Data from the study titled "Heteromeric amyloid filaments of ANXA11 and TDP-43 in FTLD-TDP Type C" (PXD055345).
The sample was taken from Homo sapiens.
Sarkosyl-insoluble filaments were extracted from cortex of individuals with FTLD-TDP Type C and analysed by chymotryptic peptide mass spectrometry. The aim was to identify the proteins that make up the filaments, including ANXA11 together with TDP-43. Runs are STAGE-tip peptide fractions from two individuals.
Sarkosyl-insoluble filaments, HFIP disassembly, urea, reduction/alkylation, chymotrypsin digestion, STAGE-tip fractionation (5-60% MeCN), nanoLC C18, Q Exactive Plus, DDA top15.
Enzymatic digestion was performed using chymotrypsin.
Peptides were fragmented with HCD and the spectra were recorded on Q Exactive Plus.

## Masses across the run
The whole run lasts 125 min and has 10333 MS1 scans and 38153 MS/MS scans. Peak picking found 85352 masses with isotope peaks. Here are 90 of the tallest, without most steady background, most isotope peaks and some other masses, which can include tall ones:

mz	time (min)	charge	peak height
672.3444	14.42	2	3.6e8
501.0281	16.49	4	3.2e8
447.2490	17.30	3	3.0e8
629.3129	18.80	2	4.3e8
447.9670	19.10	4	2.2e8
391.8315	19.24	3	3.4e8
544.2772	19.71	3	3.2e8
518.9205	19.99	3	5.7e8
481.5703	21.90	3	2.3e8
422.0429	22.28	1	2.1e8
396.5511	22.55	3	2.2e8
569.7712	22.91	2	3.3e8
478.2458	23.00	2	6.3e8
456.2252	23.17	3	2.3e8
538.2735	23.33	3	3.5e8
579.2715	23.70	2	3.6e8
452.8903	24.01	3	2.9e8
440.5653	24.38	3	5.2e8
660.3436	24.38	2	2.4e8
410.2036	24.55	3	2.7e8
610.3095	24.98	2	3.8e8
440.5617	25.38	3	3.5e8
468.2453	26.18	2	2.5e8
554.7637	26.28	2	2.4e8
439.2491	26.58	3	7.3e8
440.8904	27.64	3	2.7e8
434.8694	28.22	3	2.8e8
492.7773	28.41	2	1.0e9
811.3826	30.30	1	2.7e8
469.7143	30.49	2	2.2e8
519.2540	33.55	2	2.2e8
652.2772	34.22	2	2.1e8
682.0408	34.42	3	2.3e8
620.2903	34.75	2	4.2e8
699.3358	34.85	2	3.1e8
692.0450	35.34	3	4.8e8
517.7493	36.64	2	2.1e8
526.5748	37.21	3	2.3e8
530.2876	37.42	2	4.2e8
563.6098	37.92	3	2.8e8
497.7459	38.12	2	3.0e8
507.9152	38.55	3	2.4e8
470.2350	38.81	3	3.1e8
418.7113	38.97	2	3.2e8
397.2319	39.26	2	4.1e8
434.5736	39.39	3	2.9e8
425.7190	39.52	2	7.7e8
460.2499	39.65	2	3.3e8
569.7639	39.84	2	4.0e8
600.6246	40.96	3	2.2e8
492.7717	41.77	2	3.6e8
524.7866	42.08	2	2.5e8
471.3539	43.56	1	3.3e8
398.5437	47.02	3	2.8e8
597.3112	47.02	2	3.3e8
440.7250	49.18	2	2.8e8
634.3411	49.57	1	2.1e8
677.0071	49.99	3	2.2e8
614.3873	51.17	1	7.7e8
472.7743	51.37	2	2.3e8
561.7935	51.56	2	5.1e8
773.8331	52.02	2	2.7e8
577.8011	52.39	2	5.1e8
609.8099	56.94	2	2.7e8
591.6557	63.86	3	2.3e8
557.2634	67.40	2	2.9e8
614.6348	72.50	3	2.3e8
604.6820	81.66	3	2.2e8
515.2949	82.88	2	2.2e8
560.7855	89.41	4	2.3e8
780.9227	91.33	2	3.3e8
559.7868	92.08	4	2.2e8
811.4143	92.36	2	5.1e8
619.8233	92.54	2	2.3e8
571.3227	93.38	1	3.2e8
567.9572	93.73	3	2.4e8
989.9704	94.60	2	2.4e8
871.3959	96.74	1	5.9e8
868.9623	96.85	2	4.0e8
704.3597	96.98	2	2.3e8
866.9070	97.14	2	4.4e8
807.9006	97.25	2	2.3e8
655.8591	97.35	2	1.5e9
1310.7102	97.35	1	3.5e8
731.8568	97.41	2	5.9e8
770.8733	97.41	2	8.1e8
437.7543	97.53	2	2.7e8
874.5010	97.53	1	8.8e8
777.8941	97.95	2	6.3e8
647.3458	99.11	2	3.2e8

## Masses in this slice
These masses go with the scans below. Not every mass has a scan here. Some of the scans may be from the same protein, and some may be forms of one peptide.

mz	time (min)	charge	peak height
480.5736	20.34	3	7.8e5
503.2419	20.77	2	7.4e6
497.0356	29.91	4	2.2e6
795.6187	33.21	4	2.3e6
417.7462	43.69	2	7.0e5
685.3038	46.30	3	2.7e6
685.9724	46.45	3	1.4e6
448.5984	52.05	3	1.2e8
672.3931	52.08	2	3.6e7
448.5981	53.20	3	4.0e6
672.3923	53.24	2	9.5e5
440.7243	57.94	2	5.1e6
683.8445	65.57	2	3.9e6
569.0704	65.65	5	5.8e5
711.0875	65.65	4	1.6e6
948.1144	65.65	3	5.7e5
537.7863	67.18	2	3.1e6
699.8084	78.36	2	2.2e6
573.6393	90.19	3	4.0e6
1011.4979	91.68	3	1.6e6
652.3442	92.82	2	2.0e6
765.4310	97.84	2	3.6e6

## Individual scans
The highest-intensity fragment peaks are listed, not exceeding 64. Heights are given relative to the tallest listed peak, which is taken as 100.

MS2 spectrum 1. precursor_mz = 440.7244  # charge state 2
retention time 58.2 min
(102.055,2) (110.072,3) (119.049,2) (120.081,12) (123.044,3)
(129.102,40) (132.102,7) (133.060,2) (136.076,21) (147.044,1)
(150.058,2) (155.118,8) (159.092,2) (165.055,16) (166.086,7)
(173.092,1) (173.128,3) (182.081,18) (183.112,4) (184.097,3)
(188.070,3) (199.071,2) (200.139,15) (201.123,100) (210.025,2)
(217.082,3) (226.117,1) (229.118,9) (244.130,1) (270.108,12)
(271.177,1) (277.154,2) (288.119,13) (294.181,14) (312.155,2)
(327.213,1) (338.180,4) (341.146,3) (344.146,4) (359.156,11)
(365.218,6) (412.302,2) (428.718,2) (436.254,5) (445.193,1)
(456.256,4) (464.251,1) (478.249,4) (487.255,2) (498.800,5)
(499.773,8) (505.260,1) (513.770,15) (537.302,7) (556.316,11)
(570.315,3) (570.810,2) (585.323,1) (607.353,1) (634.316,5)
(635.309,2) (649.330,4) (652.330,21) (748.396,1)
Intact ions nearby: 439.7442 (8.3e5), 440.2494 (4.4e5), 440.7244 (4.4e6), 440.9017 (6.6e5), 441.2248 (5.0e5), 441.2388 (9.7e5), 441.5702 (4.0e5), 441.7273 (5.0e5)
Assigned peaks:
mz,ion
166.09,y1
294.18,y2
365.22,y3
436.25,y4
537.30,y5
652.33,y6
229.12,b2
344.15,b3
445.19,b4
277.15,y2-NH3
634.32,y6-H2O
635.31,y6-NH3
201.12,a2
173.09,TA internal
199.07,DT-H2O internal
200.14,AK internal
217.08,DT internal
226.12,TAA-H2O internal
244.13,TAA internal
270.11,DTA-H2O internal
271.18,AAK internal
288.12,DTA internal
359.16,DTAA internal
120.08,immonium F
Best match: DIDTAAKF [99%]

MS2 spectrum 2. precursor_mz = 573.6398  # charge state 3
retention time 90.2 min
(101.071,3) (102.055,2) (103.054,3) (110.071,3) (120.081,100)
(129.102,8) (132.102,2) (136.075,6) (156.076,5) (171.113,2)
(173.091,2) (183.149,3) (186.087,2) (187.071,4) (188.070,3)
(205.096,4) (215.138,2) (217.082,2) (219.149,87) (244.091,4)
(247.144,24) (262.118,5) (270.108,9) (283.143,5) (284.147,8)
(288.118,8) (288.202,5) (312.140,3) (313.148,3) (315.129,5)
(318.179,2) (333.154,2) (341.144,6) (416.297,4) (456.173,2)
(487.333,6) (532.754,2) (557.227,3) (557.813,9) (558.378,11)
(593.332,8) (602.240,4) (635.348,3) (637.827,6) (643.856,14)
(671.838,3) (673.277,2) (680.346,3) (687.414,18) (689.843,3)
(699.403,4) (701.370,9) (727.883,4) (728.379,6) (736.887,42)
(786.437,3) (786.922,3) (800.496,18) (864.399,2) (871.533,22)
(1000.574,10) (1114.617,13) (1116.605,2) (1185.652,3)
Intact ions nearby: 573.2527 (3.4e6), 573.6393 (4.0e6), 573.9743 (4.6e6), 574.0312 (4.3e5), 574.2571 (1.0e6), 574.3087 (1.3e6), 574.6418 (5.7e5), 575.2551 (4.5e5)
Assigned peaks:
mz,ion
132.10,y1
288.20,y2
416.30,y3
487.33,y4
687.41,y6
800.50,y7
871.53,y8
1000.57,y9
1114.62,y10
557.81,y10++
1185.65,y11
593.33,y11++
643.86,y12++
701.37,y13++
736.89,y14++
247.14,b2
318.18,b3
635.35,y12-NH3++
727.88,y14-H2O++
728.38,y14-NH3++
219.15,a2
171.11,VA internal
173.09,TA internal
186.09,AN internal
187.07,AD internal
217.08,DT internal
244.09,NE internal
270.11,ADT-H2O internal
288.12,ADT internal
315.13,ANE internal
102.06,immonium E
120.08,immonium F
Best match: FVADTANEALEAAKRL [99%]

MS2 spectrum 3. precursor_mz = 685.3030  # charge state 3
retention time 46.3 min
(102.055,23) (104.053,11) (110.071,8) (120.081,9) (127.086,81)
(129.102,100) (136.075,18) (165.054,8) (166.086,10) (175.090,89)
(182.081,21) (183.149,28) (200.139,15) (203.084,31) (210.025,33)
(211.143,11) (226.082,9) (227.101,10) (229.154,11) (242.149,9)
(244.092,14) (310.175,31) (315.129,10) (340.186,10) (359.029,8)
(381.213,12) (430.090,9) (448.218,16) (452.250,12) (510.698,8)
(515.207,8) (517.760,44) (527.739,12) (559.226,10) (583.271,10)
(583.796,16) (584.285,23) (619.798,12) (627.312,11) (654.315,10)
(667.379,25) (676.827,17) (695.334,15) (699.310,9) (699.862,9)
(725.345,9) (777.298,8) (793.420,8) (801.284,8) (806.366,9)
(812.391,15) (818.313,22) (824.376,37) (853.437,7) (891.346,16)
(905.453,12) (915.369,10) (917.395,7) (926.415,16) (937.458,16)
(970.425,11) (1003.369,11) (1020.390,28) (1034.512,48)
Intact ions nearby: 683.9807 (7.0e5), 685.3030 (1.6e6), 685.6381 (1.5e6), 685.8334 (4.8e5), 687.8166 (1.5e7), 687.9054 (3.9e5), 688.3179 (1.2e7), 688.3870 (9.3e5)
Assigned peaks:
mz,ion
182.08,y1
310.18,y2
381.21,y3
452.25,y4
695.33,y6
824.38,y7
937.46,y8
1034.51,y9
517.76,y9++
926.42,y16++
203.08,b2
891.35,b8
1020.39,b9
510.70,b9++
559.23,b10++
806.37,y7-H2O
1003.37,b9-NH3
175.09,a2
183.15,PI-CO internal
200.14,AK internal
211.14,PI internal
226.08,EN-H2O internal
227.10,EP internal
244.09,EN internal
315.13,NEA internal
340.19,EPI internal
583.27,PIENE internal
102.06,immonium E
104.05,immonium M
136.08,immonium Y
Best match: AMDDKSENEPIENEAAKY [99%]

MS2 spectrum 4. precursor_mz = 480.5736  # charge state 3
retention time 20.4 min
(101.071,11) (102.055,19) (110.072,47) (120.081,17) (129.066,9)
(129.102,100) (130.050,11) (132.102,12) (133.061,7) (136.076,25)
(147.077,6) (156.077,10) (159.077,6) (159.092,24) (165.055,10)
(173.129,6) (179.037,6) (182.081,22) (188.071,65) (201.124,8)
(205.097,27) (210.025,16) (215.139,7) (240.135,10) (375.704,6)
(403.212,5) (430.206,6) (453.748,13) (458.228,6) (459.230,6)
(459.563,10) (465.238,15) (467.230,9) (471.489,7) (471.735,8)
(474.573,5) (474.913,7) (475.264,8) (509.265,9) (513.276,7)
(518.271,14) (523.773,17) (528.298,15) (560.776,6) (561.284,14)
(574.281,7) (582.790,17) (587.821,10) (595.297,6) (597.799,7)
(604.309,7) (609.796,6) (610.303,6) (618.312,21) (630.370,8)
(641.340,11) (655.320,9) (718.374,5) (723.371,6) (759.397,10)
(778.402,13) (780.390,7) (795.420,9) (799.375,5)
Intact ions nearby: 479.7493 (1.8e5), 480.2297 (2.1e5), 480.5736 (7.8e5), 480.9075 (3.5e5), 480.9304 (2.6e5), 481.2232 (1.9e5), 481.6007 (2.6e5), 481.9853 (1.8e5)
Assigned peaks:
mz,ion
205.10,y1
799.38,y6
513.28,b4
641.34,b5
778.40,b6
453.75,b7++
518.27,b8++
582.79,b9++
618.31,b10++
509.27,b8-H2O++
574.28,b9-NH3++
609.80,b10-NH3++
474.57,parent-H2O+++
458.23,KEEA internal
101.07,immonium Q
102.06,immonium E
110.07,immonium H
159.09,immonium W
610.30,b10-NH3++ isotope
Best match: RDIQQHKEEAW [99%]

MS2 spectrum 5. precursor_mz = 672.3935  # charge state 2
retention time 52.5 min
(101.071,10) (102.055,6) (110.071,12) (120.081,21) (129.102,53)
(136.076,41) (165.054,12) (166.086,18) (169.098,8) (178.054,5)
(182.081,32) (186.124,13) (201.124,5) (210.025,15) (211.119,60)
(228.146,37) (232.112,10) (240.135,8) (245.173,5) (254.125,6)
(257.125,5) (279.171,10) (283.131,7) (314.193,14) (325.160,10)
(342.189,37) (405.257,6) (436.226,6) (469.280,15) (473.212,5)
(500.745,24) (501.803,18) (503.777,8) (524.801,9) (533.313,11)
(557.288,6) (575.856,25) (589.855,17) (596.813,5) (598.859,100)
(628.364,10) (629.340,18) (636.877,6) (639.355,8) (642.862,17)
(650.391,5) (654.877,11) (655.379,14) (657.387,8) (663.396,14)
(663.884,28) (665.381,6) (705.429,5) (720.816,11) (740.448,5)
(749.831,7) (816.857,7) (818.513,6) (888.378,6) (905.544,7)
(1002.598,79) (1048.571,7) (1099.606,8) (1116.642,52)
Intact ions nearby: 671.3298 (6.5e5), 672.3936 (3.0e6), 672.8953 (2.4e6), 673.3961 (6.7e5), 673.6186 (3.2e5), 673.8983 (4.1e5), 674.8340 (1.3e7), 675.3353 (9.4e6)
Assigned peaks:
mz,ion
166.09,y1
279.17,y2
705.43,y5
818.51,y6
905.54,y7
1002.60,y8
501.80,y8++
1116.64,y9
636.88,y10++
228.15,b2
342.19,b3
639.36,b6
405.26,b7++
469.28,b8++
533.31,b9++
589.86,b10++
1099.61,y9-NH3
628.36,y10-NH3++
211.12,b2-NH3
325.16,b3-NH3
524.80,b9-NH3++
314.19,a3
663.88,parent-NH3++
201.12,SL internal
257.13,QQ internal
101.07,immonium Q
120.08,immonium F
Best match: ARNPSLK[+42.0470]QQLF [90%]

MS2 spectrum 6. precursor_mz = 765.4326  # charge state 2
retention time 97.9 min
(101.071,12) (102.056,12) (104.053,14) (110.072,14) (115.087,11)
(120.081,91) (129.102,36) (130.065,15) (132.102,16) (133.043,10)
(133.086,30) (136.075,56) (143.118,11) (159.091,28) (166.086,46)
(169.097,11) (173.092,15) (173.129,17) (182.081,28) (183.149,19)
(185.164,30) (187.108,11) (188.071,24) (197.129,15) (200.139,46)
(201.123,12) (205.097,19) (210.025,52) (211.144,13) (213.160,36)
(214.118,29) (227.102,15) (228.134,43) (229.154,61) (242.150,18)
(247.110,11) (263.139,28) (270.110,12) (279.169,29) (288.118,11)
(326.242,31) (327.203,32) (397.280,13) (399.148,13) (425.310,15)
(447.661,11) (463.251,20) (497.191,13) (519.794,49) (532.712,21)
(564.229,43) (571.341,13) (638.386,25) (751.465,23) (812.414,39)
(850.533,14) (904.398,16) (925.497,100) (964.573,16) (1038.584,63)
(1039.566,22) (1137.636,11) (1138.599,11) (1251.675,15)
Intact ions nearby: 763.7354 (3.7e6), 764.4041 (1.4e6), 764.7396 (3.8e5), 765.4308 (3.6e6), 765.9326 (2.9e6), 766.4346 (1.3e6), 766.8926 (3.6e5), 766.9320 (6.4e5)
Assigned peaks:
mz,ion
166.09,y1
279.17,y2
173.09,b2
288.12,b3
812.41,b8
925.50,b9
463.25,b9++
1038.58,b10
519.79,b10++
270.11,b3-H2O
326.24,ILV internal
327.20,LVN internal
397.28,AILV internal
638.39,PKVEAI internal
102.06,immonium E
120.08,immonium F
Best match: TADPKVEAILVNIF [99%]

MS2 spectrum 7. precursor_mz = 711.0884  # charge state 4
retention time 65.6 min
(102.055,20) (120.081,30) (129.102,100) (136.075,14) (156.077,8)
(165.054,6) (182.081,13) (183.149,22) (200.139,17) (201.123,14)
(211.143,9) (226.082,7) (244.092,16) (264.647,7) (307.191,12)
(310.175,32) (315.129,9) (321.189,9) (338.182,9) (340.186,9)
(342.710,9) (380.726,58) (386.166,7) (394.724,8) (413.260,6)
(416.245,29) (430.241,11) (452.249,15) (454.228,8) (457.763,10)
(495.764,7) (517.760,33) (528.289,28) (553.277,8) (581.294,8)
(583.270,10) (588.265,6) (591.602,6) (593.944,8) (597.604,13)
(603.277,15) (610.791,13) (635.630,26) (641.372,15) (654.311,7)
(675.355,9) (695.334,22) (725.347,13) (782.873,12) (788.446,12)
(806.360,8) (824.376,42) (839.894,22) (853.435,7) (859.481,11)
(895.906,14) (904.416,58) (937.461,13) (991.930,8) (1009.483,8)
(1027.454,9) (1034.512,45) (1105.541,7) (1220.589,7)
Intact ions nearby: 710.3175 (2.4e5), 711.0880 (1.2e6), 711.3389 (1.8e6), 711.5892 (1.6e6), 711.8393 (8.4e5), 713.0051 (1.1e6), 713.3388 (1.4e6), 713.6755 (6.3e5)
Against scan 3, this peptide measures about 787.44 Da heavier. The peaks in common include scan 3's y1, y2, y4, y6, y7, y8, y9 and y9++. Moved by the same mass, divided by the ion's charge: scan 3's b9++ to 904.42 (b15++ here).
Assigned peaks:
mz,ion
182.08,y1
310.18,y2
452.25,y4
581.29,y5
695.33,y6
824.38,y7
937.46,y8
1034.51,y9
517.76,y9++
991.93,y17++
1027.45,y18++
413.26,b3
528.29,b4
264.65,b4++
641.37,b5
321.19,b5++
788.45,b6
394.72,b6++
859.48,b7
430.24,b7++
495.76,b8++
1105.54,b9
553.28,b9++
610.79,b10++
782.87,b13++
839.89,b14++
904.42,b15++
603.28,b15+++
635.63,b16+++
1009.48,b17++
806.36,y7-H2O
895.91,b15-NH3++
183.15,PI-CO internal
200.14,AK internal
211.14,PI internal
226.08,EN-H2O internal
244.09,EN internal
315.13,NEA internal
340.19,EPI internal
386.17,NEAA internal
454.23,NEPI internal
583.27,PIENE internal
654.31,PIENEA internal
102.06,immonium E
120.08,immonium F
136.08,immonium Y
Best match: RQKDIFAMDDKSENEPIENEAAKY [99%]

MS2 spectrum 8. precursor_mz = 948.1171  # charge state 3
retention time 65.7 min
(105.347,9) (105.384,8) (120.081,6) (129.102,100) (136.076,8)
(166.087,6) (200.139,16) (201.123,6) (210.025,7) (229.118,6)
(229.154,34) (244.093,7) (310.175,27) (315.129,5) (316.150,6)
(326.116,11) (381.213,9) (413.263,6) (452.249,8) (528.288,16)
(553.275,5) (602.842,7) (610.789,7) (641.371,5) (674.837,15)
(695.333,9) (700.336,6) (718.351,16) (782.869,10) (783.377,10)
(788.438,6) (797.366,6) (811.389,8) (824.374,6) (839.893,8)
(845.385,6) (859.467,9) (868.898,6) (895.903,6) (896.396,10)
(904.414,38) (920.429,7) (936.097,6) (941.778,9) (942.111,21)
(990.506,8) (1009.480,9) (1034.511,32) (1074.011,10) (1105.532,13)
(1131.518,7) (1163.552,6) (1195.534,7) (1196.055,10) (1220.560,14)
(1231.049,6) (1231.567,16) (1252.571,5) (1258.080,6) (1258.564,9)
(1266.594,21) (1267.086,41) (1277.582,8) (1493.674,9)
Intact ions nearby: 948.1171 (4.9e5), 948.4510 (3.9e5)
Assigned peaks:
mz,ion
310.18,y2
381.21,y3
452.25,y4
695.33,y6
824.37,y7
1034.51,y9
1163.55,y10
1277.58,y11
1493.67,y13
811.39,y14++
868.90,y15++
413.26,b3
528.29,b4
641.37,b5
788.44,b6
859.47,b7
990.51,b8
1105.53,b9
553.28,b9++
1220.56,b10
610.79,b10++
674.84,b11++
718.35,b12++
782.87,b13++
839.89,b14++
904.41,b15++
1009.48,b17++
1074.01,b18++
1195.53,b20++
1231.05,b21++
1266.59,b22++
920.43,y8-NH3
895.90,b15-NH3++
1258.08,b22-NH3++
941.78,parent-H2O+++
942.11,parent-NH3+++
200.14,AK internal
201.12,DI-CO internal
229.12,DI internal
244.09,EN internal
315.13,NEA internal
120.08,immonium F
136.08,immonium Y
783.38,b13++ isotope
1267.09,b22++ isotope
Best match: RQKDIFAMDDKSENEPIENEAAKY with an M+1 precursor [99%]

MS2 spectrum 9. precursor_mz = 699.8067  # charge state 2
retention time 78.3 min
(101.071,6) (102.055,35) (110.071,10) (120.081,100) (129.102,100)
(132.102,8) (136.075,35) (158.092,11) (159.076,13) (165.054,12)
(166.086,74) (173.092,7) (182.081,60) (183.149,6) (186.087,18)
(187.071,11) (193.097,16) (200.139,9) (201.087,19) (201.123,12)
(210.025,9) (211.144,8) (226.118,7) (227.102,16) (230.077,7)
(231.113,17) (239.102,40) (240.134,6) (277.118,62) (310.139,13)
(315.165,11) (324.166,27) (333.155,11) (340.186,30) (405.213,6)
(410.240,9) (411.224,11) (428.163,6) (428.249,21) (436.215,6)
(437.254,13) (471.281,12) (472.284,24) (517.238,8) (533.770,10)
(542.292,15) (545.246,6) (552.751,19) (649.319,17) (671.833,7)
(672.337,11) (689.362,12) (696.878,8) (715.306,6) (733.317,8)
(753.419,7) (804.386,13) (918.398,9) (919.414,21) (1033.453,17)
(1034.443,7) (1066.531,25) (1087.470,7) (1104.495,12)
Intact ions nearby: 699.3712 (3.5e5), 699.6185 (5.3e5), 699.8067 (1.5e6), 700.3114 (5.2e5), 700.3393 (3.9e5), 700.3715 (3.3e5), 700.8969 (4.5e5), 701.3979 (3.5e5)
Assigned peaks:
mz,ion
166.09,y1
187.07,b2
315.17,b3
428.25,b4
542.29,b5
689.36,b6
804.39,b7
919.41,b8
1033.45,b9
1104.50,b10
552.75,b10++
277.12,y2-H2O
410.24,b4-H2O
411.22,b4-NH3
672.34,b6-NH3
1087.47,b10-NH3
159.08,a2
102.06,immonium E
120.08,immonium F
Best match: DAKINFDDNAEF [90%]

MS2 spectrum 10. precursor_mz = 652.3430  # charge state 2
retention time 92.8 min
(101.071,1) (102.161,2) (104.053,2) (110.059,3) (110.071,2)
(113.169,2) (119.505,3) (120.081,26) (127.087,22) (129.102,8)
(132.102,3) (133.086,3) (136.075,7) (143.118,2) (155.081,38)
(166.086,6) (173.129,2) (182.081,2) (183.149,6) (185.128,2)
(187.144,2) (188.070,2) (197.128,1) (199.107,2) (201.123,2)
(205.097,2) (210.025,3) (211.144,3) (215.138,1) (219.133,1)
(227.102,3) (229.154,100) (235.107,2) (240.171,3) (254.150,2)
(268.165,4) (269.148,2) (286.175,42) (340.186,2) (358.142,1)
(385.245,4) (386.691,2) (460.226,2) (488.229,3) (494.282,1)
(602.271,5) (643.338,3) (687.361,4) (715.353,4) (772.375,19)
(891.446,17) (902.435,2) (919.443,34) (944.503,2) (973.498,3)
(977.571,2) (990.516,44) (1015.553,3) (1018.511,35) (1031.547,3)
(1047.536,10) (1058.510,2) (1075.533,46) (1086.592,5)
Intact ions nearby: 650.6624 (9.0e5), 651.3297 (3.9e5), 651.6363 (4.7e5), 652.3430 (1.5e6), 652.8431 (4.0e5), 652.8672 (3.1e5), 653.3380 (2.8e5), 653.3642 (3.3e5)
Assigned peaks:
mz,ion
132.10,y1
229.15,y2
286.18,y3
385.25,y4
488.23,b4
602.27,b5
715.35,b6
772.38,b7
386.69,b7++
919.44,b8
460.23,b8++
1018.51,b9
1075.53,b10
211.14,y2-H2O
268.17,y3-H2O
1058.51,b10-NH3
687.36,a6
891.45,a8
990.52,a9
1047.54,a10
643.34,parent-H2O++
127.09,GP-CO internal
155.08,GP internal
205.10,GF internal
254.15,VGP internal
104.05,immonium M
120.08,immonium F
Best match: RMAENLGFVGPL [99%]

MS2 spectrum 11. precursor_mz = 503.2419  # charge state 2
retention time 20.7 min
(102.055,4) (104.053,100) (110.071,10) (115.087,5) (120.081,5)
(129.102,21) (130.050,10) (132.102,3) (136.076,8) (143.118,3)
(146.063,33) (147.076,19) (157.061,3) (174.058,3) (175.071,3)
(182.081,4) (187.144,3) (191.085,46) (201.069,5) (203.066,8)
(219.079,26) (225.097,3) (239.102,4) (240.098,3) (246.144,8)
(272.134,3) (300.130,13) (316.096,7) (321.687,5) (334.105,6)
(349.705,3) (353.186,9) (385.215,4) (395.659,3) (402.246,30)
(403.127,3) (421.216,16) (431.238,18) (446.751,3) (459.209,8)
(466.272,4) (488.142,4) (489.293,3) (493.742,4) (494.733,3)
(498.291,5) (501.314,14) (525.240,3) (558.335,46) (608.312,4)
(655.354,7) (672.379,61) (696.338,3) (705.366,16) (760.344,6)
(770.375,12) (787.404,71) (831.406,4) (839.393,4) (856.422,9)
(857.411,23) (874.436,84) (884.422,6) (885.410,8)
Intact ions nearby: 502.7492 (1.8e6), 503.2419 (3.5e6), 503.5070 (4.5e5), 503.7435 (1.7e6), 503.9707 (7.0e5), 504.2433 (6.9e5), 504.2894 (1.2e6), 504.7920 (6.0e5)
Assigned peaks:
mz,ion
147.08,y1
246.14,y2
402.25,y3
501.31,y4
558.34,y5
672.38,y6
787.40,y7
874.44,y8
219.08,b2
334.11,b3
760.34,b7
130.05,y1-NH3
385.22,y3-NH3
655.35,y6-NH3
770.38,y7-NH3
856.42,y8-H2O
857.41,y8-NH3
201.07,b2-H2O
316.10,b3-H2O
488.14,b5-NH3
191.09,a2
494.73,parent-NH3++
175.07,SD-CO internal
203.07,SD internal
104.05,immonium M
Best match: MSDNGVRVQ [99%]

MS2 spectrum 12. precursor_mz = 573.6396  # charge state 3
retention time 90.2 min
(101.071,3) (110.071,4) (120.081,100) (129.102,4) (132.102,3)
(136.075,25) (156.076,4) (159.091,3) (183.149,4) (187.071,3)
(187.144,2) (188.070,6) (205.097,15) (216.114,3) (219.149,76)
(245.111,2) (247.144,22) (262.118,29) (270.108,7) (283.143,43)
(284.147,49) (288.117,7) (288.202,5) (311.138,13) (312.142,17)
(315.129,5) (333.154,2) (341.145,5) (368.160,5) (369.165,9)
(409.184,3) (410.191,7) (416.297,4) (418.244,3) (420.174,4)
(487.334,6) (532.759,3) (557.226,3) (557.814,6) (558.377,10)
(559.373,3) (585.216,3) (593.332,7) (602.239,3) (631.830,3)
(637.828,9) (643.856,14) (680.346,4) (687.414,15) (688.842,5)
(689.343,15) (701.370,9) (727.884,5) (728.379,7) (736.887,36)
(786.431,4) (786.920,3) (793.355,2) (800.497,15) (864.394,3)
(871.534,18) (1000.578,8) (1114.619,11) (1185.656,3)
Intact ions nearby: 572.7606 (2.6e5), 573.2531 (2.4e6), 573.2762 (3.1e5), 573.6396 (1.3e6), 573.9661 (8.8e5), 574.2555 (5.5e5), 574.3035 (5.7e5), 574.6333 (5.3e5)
The same precursor as scan 2 and at about the same time. The peaks in common include that scan's y9, y10, y10++, y11, y11++, y12++, y13++ and y14++.
Assigned peaks:
mz,ion
132.10,y1
288.20,y2
416.30,y3
487.33,y4
687.41,y6
800.50,y7
871.53,y8
1000.58,y9
1114.62,y10
557.81,y10++
1185.66,y11
593.33,y11++
643.86,y12++
701.37,y13++
736.89,y14++
247.14,b2
727.88,y14-H2O++
728.38,y14-NH3++
219.15,a2
187.07,AD internal
270.11,ADT-H2O internal
288.12,ADT internal
315.13,ANE internal
120.08,immonium F
Best match: FVADTANEALEAAKRL [99%]

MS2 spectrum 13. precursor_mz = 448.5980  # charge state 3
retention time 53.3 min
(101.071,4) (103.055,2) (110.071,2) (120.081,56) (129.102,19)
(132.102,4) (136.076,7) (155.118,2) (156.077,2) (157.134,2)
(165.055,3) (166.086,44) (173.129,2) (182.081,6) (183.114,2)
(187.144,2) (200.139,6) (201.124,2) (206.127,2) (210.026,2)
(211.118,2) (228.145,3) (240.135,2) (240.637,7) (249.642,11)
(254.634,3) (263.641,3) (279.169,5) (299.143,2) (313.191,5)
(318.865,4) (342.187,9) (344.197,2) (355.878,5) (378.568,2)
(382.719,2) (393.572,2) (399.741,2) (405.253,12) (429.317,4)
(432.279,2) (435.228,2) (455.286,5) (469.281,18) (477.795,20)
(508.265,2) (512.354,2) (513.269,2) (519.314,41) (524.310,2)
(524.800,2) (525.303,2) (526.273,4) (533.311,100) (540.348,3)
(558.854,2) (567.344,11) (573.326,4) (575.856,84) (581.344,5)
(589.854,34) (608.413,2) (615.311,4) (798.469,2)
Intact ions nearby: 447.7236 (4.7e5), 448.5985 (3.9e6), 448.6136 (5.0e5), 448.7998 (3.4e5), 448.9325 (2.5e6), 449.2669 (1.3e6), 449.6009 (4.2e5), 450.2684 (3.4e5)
The same neutral mass as scan 5, in a different charge state. Shared peaks include scan 5's b2, b3, b7++, b8++, b9++, b10++, y1 and y2.
Assigned peaks:
mz,ion
166.09,y1
279.17,y2
228.15,b2
342.19,b3
526.27,b5
263.64,b5++
405.25,b7++
469.28,b8++
533.31,b9++
589.85,b10++
211.12,b2-NH3
508.27,b5-H2O
254.63,b5-H2O++
524.31,b9-H2O++
524.80,b9-NH3++
581.34,b10-NH3++
173.13,SL-CO internal
183.11,SL-H2O internal
201.12,SL internal
540.35,LK[+42.0470]QQ internal
101.07,immonium Q
120.08,immonium F
525.30,b9-NH3++ isotope
Best match: ARNPSLK[+42.0470]QQLF [85%]

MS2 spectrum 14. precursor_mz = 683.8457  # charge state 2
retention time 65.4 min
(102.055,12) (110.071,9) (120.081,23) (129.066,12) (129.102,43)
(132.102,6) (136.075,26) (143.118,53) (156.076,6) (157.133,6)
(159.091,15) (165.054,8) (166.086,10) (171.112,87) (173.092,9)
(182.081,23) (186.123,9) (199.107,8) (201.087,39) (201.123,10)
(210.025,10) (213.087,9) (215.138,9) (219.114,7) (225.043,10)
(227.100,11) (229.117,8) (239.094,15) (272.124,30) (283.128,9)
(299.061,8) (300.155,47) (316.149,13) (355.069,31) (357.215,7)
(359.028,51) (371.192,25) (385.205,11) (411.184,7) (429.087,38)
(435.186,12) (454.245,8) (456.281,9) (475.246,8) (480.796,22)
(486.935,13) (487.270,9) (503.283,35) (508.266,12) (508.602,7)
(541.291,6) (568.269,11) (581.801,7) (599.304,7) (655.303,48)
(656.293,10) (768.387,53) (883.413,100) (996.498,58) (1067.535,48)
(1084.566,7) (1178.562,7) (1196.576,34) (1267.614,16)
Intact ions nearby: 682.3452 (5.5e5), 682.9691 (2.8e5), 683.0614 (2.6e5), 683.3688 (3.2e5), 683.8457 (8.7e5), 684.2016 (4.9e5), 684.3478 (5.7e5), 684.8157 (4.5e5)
Assigned peaks:
mz,ion
182.08,y1
283.13,y2
568.27,y4
655.30,y5
768.39,y6
883.41,y7
996.50,y8
1067.54,y9
1196.58,y10
1267.61,y11
171.11,b2
300.16,b3
371.19,b4
599.30,b6
1084.57,b10
1178.56,y10-H2O
143.12,a2
173.09,AE-CO internal
201.09,AE internal
201.12,IS internal
229.12,LD internal
272.12,AEA internal
316.15,DIS internal
385.21,AEAL internal
102.06,immonium E
136.08,immonium Y
Best match: VAEALDISRETY [99%]

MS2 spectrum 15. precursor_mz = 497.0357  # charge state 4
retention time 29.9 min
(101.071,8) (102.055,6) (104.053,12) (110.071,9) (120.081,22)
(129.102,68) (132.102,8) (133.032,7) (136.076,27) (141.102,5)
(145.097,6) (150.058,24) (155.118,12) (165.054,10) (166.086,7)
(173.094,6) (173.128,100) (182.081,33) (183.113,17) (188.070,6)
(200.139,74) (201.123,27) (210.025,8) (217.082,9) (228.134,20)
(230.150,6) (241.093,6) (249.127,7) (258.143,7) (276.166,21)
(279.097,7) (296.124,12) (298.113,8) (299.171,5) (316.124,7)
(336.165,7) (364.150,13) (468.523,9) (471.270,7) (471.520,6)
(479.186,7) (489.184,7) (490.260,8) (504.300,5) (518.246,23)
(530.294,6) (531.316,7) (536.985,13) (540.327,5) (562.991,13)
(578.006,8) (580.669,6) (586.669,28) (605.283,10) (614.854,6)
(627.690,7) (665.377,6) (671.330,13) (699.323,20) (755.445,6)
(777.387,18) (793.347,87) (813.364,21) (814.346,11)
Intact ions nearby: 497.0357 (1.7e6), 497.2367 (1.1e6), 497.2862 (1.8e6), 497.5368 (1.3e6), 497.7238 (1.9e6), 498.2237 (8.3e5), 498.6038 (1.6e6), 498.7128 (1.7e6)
Assigned peaks:
mz,ion
150.06,y1
249.13,y2
614.85,y11++
665.38,y12++
562.99,y15+++
586.67,y16+++
468.52,y17++++
228.13,b2
299.17,b3
200.14,a2
101.07,immonium Q
102.06,immonium E
104.05,immonium M
Best match: NLATKQTPKEGVKVNKVM [85%]

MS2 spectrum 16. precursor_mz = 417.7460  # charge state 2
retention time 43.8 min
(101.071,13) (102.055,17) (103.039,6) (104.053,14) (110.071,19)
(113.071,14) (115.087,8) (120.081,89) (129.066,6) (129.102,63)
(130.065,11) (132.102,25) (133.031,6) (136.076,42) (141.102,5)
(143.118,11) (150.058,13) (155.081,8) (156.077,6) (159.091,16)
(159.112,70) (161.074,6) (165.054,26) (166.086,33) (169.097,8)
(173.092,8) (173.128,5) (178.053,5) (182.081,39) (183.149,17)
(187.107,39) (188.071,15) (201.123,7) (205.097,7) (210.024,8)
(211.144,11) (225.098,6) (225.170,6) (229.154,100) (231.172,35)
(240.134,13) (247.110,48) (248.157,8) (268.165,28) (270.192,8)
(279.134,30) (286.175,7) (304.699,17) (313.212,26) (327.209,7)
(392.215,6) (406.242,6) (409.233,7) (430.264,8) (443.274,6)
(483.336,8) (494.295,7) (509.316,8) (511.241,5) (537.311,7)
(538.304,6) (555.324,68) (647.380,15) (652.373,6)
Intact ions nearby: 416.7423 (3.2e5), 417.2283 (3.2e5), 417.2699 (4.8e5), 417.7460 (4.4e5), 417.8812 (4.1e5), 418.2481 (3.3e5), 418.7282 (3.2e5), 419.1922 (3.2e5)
Assigned peaks: -
Best match: unidentified

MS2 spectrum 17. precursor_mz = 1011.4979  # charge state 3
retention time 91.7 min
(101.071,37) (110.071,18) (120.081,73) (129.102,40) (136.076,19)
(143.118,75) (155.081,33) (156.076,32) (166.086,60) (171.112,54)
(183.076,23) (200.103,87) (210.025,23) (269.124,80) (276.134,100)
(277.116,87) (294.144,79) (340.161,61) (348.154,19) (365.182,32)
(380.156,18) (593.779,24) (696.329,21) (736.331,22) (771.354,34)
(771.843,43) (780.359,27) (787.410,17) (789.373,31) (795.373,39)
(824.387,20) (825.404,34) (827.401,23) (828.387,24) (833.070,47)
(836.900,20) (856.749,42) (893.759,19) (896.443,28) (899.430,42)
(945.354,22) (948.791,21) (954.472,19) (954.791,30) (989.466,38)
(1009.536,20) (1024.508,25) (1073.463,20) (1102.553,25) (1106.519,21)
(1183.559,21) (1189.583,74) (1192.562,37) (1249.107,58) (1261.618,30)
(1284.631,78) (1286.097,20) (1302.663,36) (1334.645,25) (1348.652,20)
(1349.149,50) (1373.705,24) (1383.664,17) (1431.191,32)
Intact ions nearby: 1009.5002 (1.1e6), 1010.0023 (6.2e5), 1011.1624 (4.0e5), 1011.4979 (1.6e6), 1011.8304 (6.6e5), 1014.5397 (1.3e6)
Assigned peaks:
mz,ion
166.09,y1
294.14,y2
365.18,y3
787.41,y7
989.47,y9
1102.55,y10
1189.58,y11
1302.66,y12
1373.71,y13
1261.62,y24++
1431.19,y28++
171.11,b2
276.13,y2-H2O
277.12,y2-NH3
348.15,y3-NH3
143.12,a2
269.12,PGN internal
340.16,APGN internal
101.07,immonium Q
110.07,immonium H
120.08,immonium F
Best match: VAPGNAGTAC[+57.0215]SEKISNTAISISDHTALAQF with an M+1 precursor [85%]

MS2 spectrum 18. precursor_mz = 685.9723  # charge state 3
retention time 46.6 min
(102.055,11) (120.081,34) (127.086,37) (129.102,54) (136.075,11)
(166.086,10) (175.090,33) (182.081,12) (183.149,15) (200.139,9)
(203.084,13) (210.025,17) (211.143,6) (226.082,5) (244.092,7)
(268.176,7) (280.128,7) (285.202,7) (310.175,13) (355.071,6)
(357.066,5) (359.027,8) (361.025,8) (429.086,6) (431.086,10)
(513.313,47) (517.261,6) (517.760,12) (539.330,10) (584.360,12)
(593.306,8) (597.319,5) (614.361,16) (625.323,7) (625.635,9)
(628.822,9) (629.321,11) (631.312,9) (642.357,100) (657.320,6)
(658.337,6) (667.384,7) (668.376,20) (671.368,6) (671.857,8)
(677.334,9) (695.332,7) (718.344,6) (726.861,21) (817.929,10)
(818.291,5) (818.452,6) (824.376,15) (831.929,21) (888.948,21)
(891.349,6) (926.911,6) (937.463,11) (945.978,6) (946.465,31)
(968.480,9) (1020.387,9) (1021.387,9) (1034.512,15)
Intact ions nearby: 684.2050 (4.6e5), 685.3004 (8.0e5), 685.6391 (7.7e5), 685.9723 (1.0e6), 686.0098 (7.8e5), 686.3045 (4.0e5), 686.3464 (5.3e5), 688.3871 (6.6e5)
Assigned peaks:
mz,ion
182.08,y1
310.18,y2
695.33,y6
824.38,y7
937.46,y8
1034.51,y9
517.76,y9++
203.08,b2
891.35,b8
1020.39,b9
175.09,a2
102.06,immonium E
136.08,immonium Y
1021.39,b9 isotope
Best match: AMDDKSENEPIENEAAKY with an M+2 precursor [90%]

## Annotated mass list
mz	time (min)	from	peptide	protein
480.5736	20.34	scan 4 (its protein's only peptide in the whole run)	RDIQQHKEEAW	GART (rests on one peptide)
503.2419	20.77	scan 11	MSDNGVRVQ	SUCLG2
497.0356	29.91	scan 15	NLATKQTPKEGVKVNKVM	SUCLG2
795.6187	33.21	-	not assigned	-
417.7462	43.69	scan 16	not assigned	-
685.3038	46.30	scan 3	AMDDKSENEPIENEAAKY	SUCLG2
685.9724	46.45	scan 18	AMDDKSENEPIENEAAKY with an M+2 precursor	SUCLG2
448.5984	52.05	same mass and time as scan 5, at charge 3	ARNPSLK[+42.0470]QQLF	ATP5MC1 (or a close relative)
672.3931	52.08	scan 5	ARNPSLK[+42.0470]QQLF	ATP5MC1 (or a close relative)
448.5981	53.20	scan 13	ARNPSLK[+42.0470]QQLF	ATP5MC1 (or a close relative)
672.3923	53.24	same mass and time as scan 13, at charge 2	ARNPSLK[+42.0470]QQLF	ATP5MC1 (or a close relative)
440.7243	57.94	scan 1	DIDTAAKF	ATP5MC1 (or a close relative)
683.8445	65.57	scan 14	VAEALDISRETY	SUCLG2
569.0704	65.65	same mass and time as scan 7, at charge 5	RQKDIFAMDDKSENEPIENEAAKY	SUCLG2
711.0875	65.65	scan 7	RQKDIFAMDDKSENEPIENEAAKY	SUCLG2
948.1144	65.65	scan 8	RQKDIFAMDDKSENEPIENEAAKY with an M+1 precursor	SUCLG2
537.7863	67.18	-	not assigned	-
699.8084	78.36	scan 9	DAKINFDDNAEF	SUCLG2
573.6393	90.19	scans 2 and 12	FVADTANEALEAAKRL	SUCLG2
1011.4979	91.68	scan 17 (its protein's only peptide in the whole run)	VAPGNAGTAC[+57.0215]SEKISNTAISISDHTALAQF with an M+1 precursor	GART (rests on one peptide)
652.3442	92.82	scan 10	RMAENLGFVGPL	SUCLG2
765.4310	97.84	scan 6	TADPKVEAILVNIF	SUCLG2

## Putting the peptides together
- Scans 1, 5 and 13: 2 peptides of ATP synthase F(0) complex subunit C1, mitochondrial (ATP5MC1, P05496). These scans cover residues 62-69 and 98-108 of its 136 residues. Each could also come from a close relative.
- Scans 2, 3, 6, 7, 8, 9, 10, 11, 12, 14, 15 and 18: 9 peptides of Succinate--CoA ligase [GDP-forming] subunit beta, mitochondrial (SUCLG2, Q96I99). These scans cover residues 49-57, 60-75, 124-153, 206-217, 257-292 and 350-363 of its 432 residues.
- Scans 4 and 17: 2 peptides of Trifunctional purine biosynthetic protein adenosine-3 (GART, P22102). These scans cover residues 32-61 and 751-761 of its 1010 residues.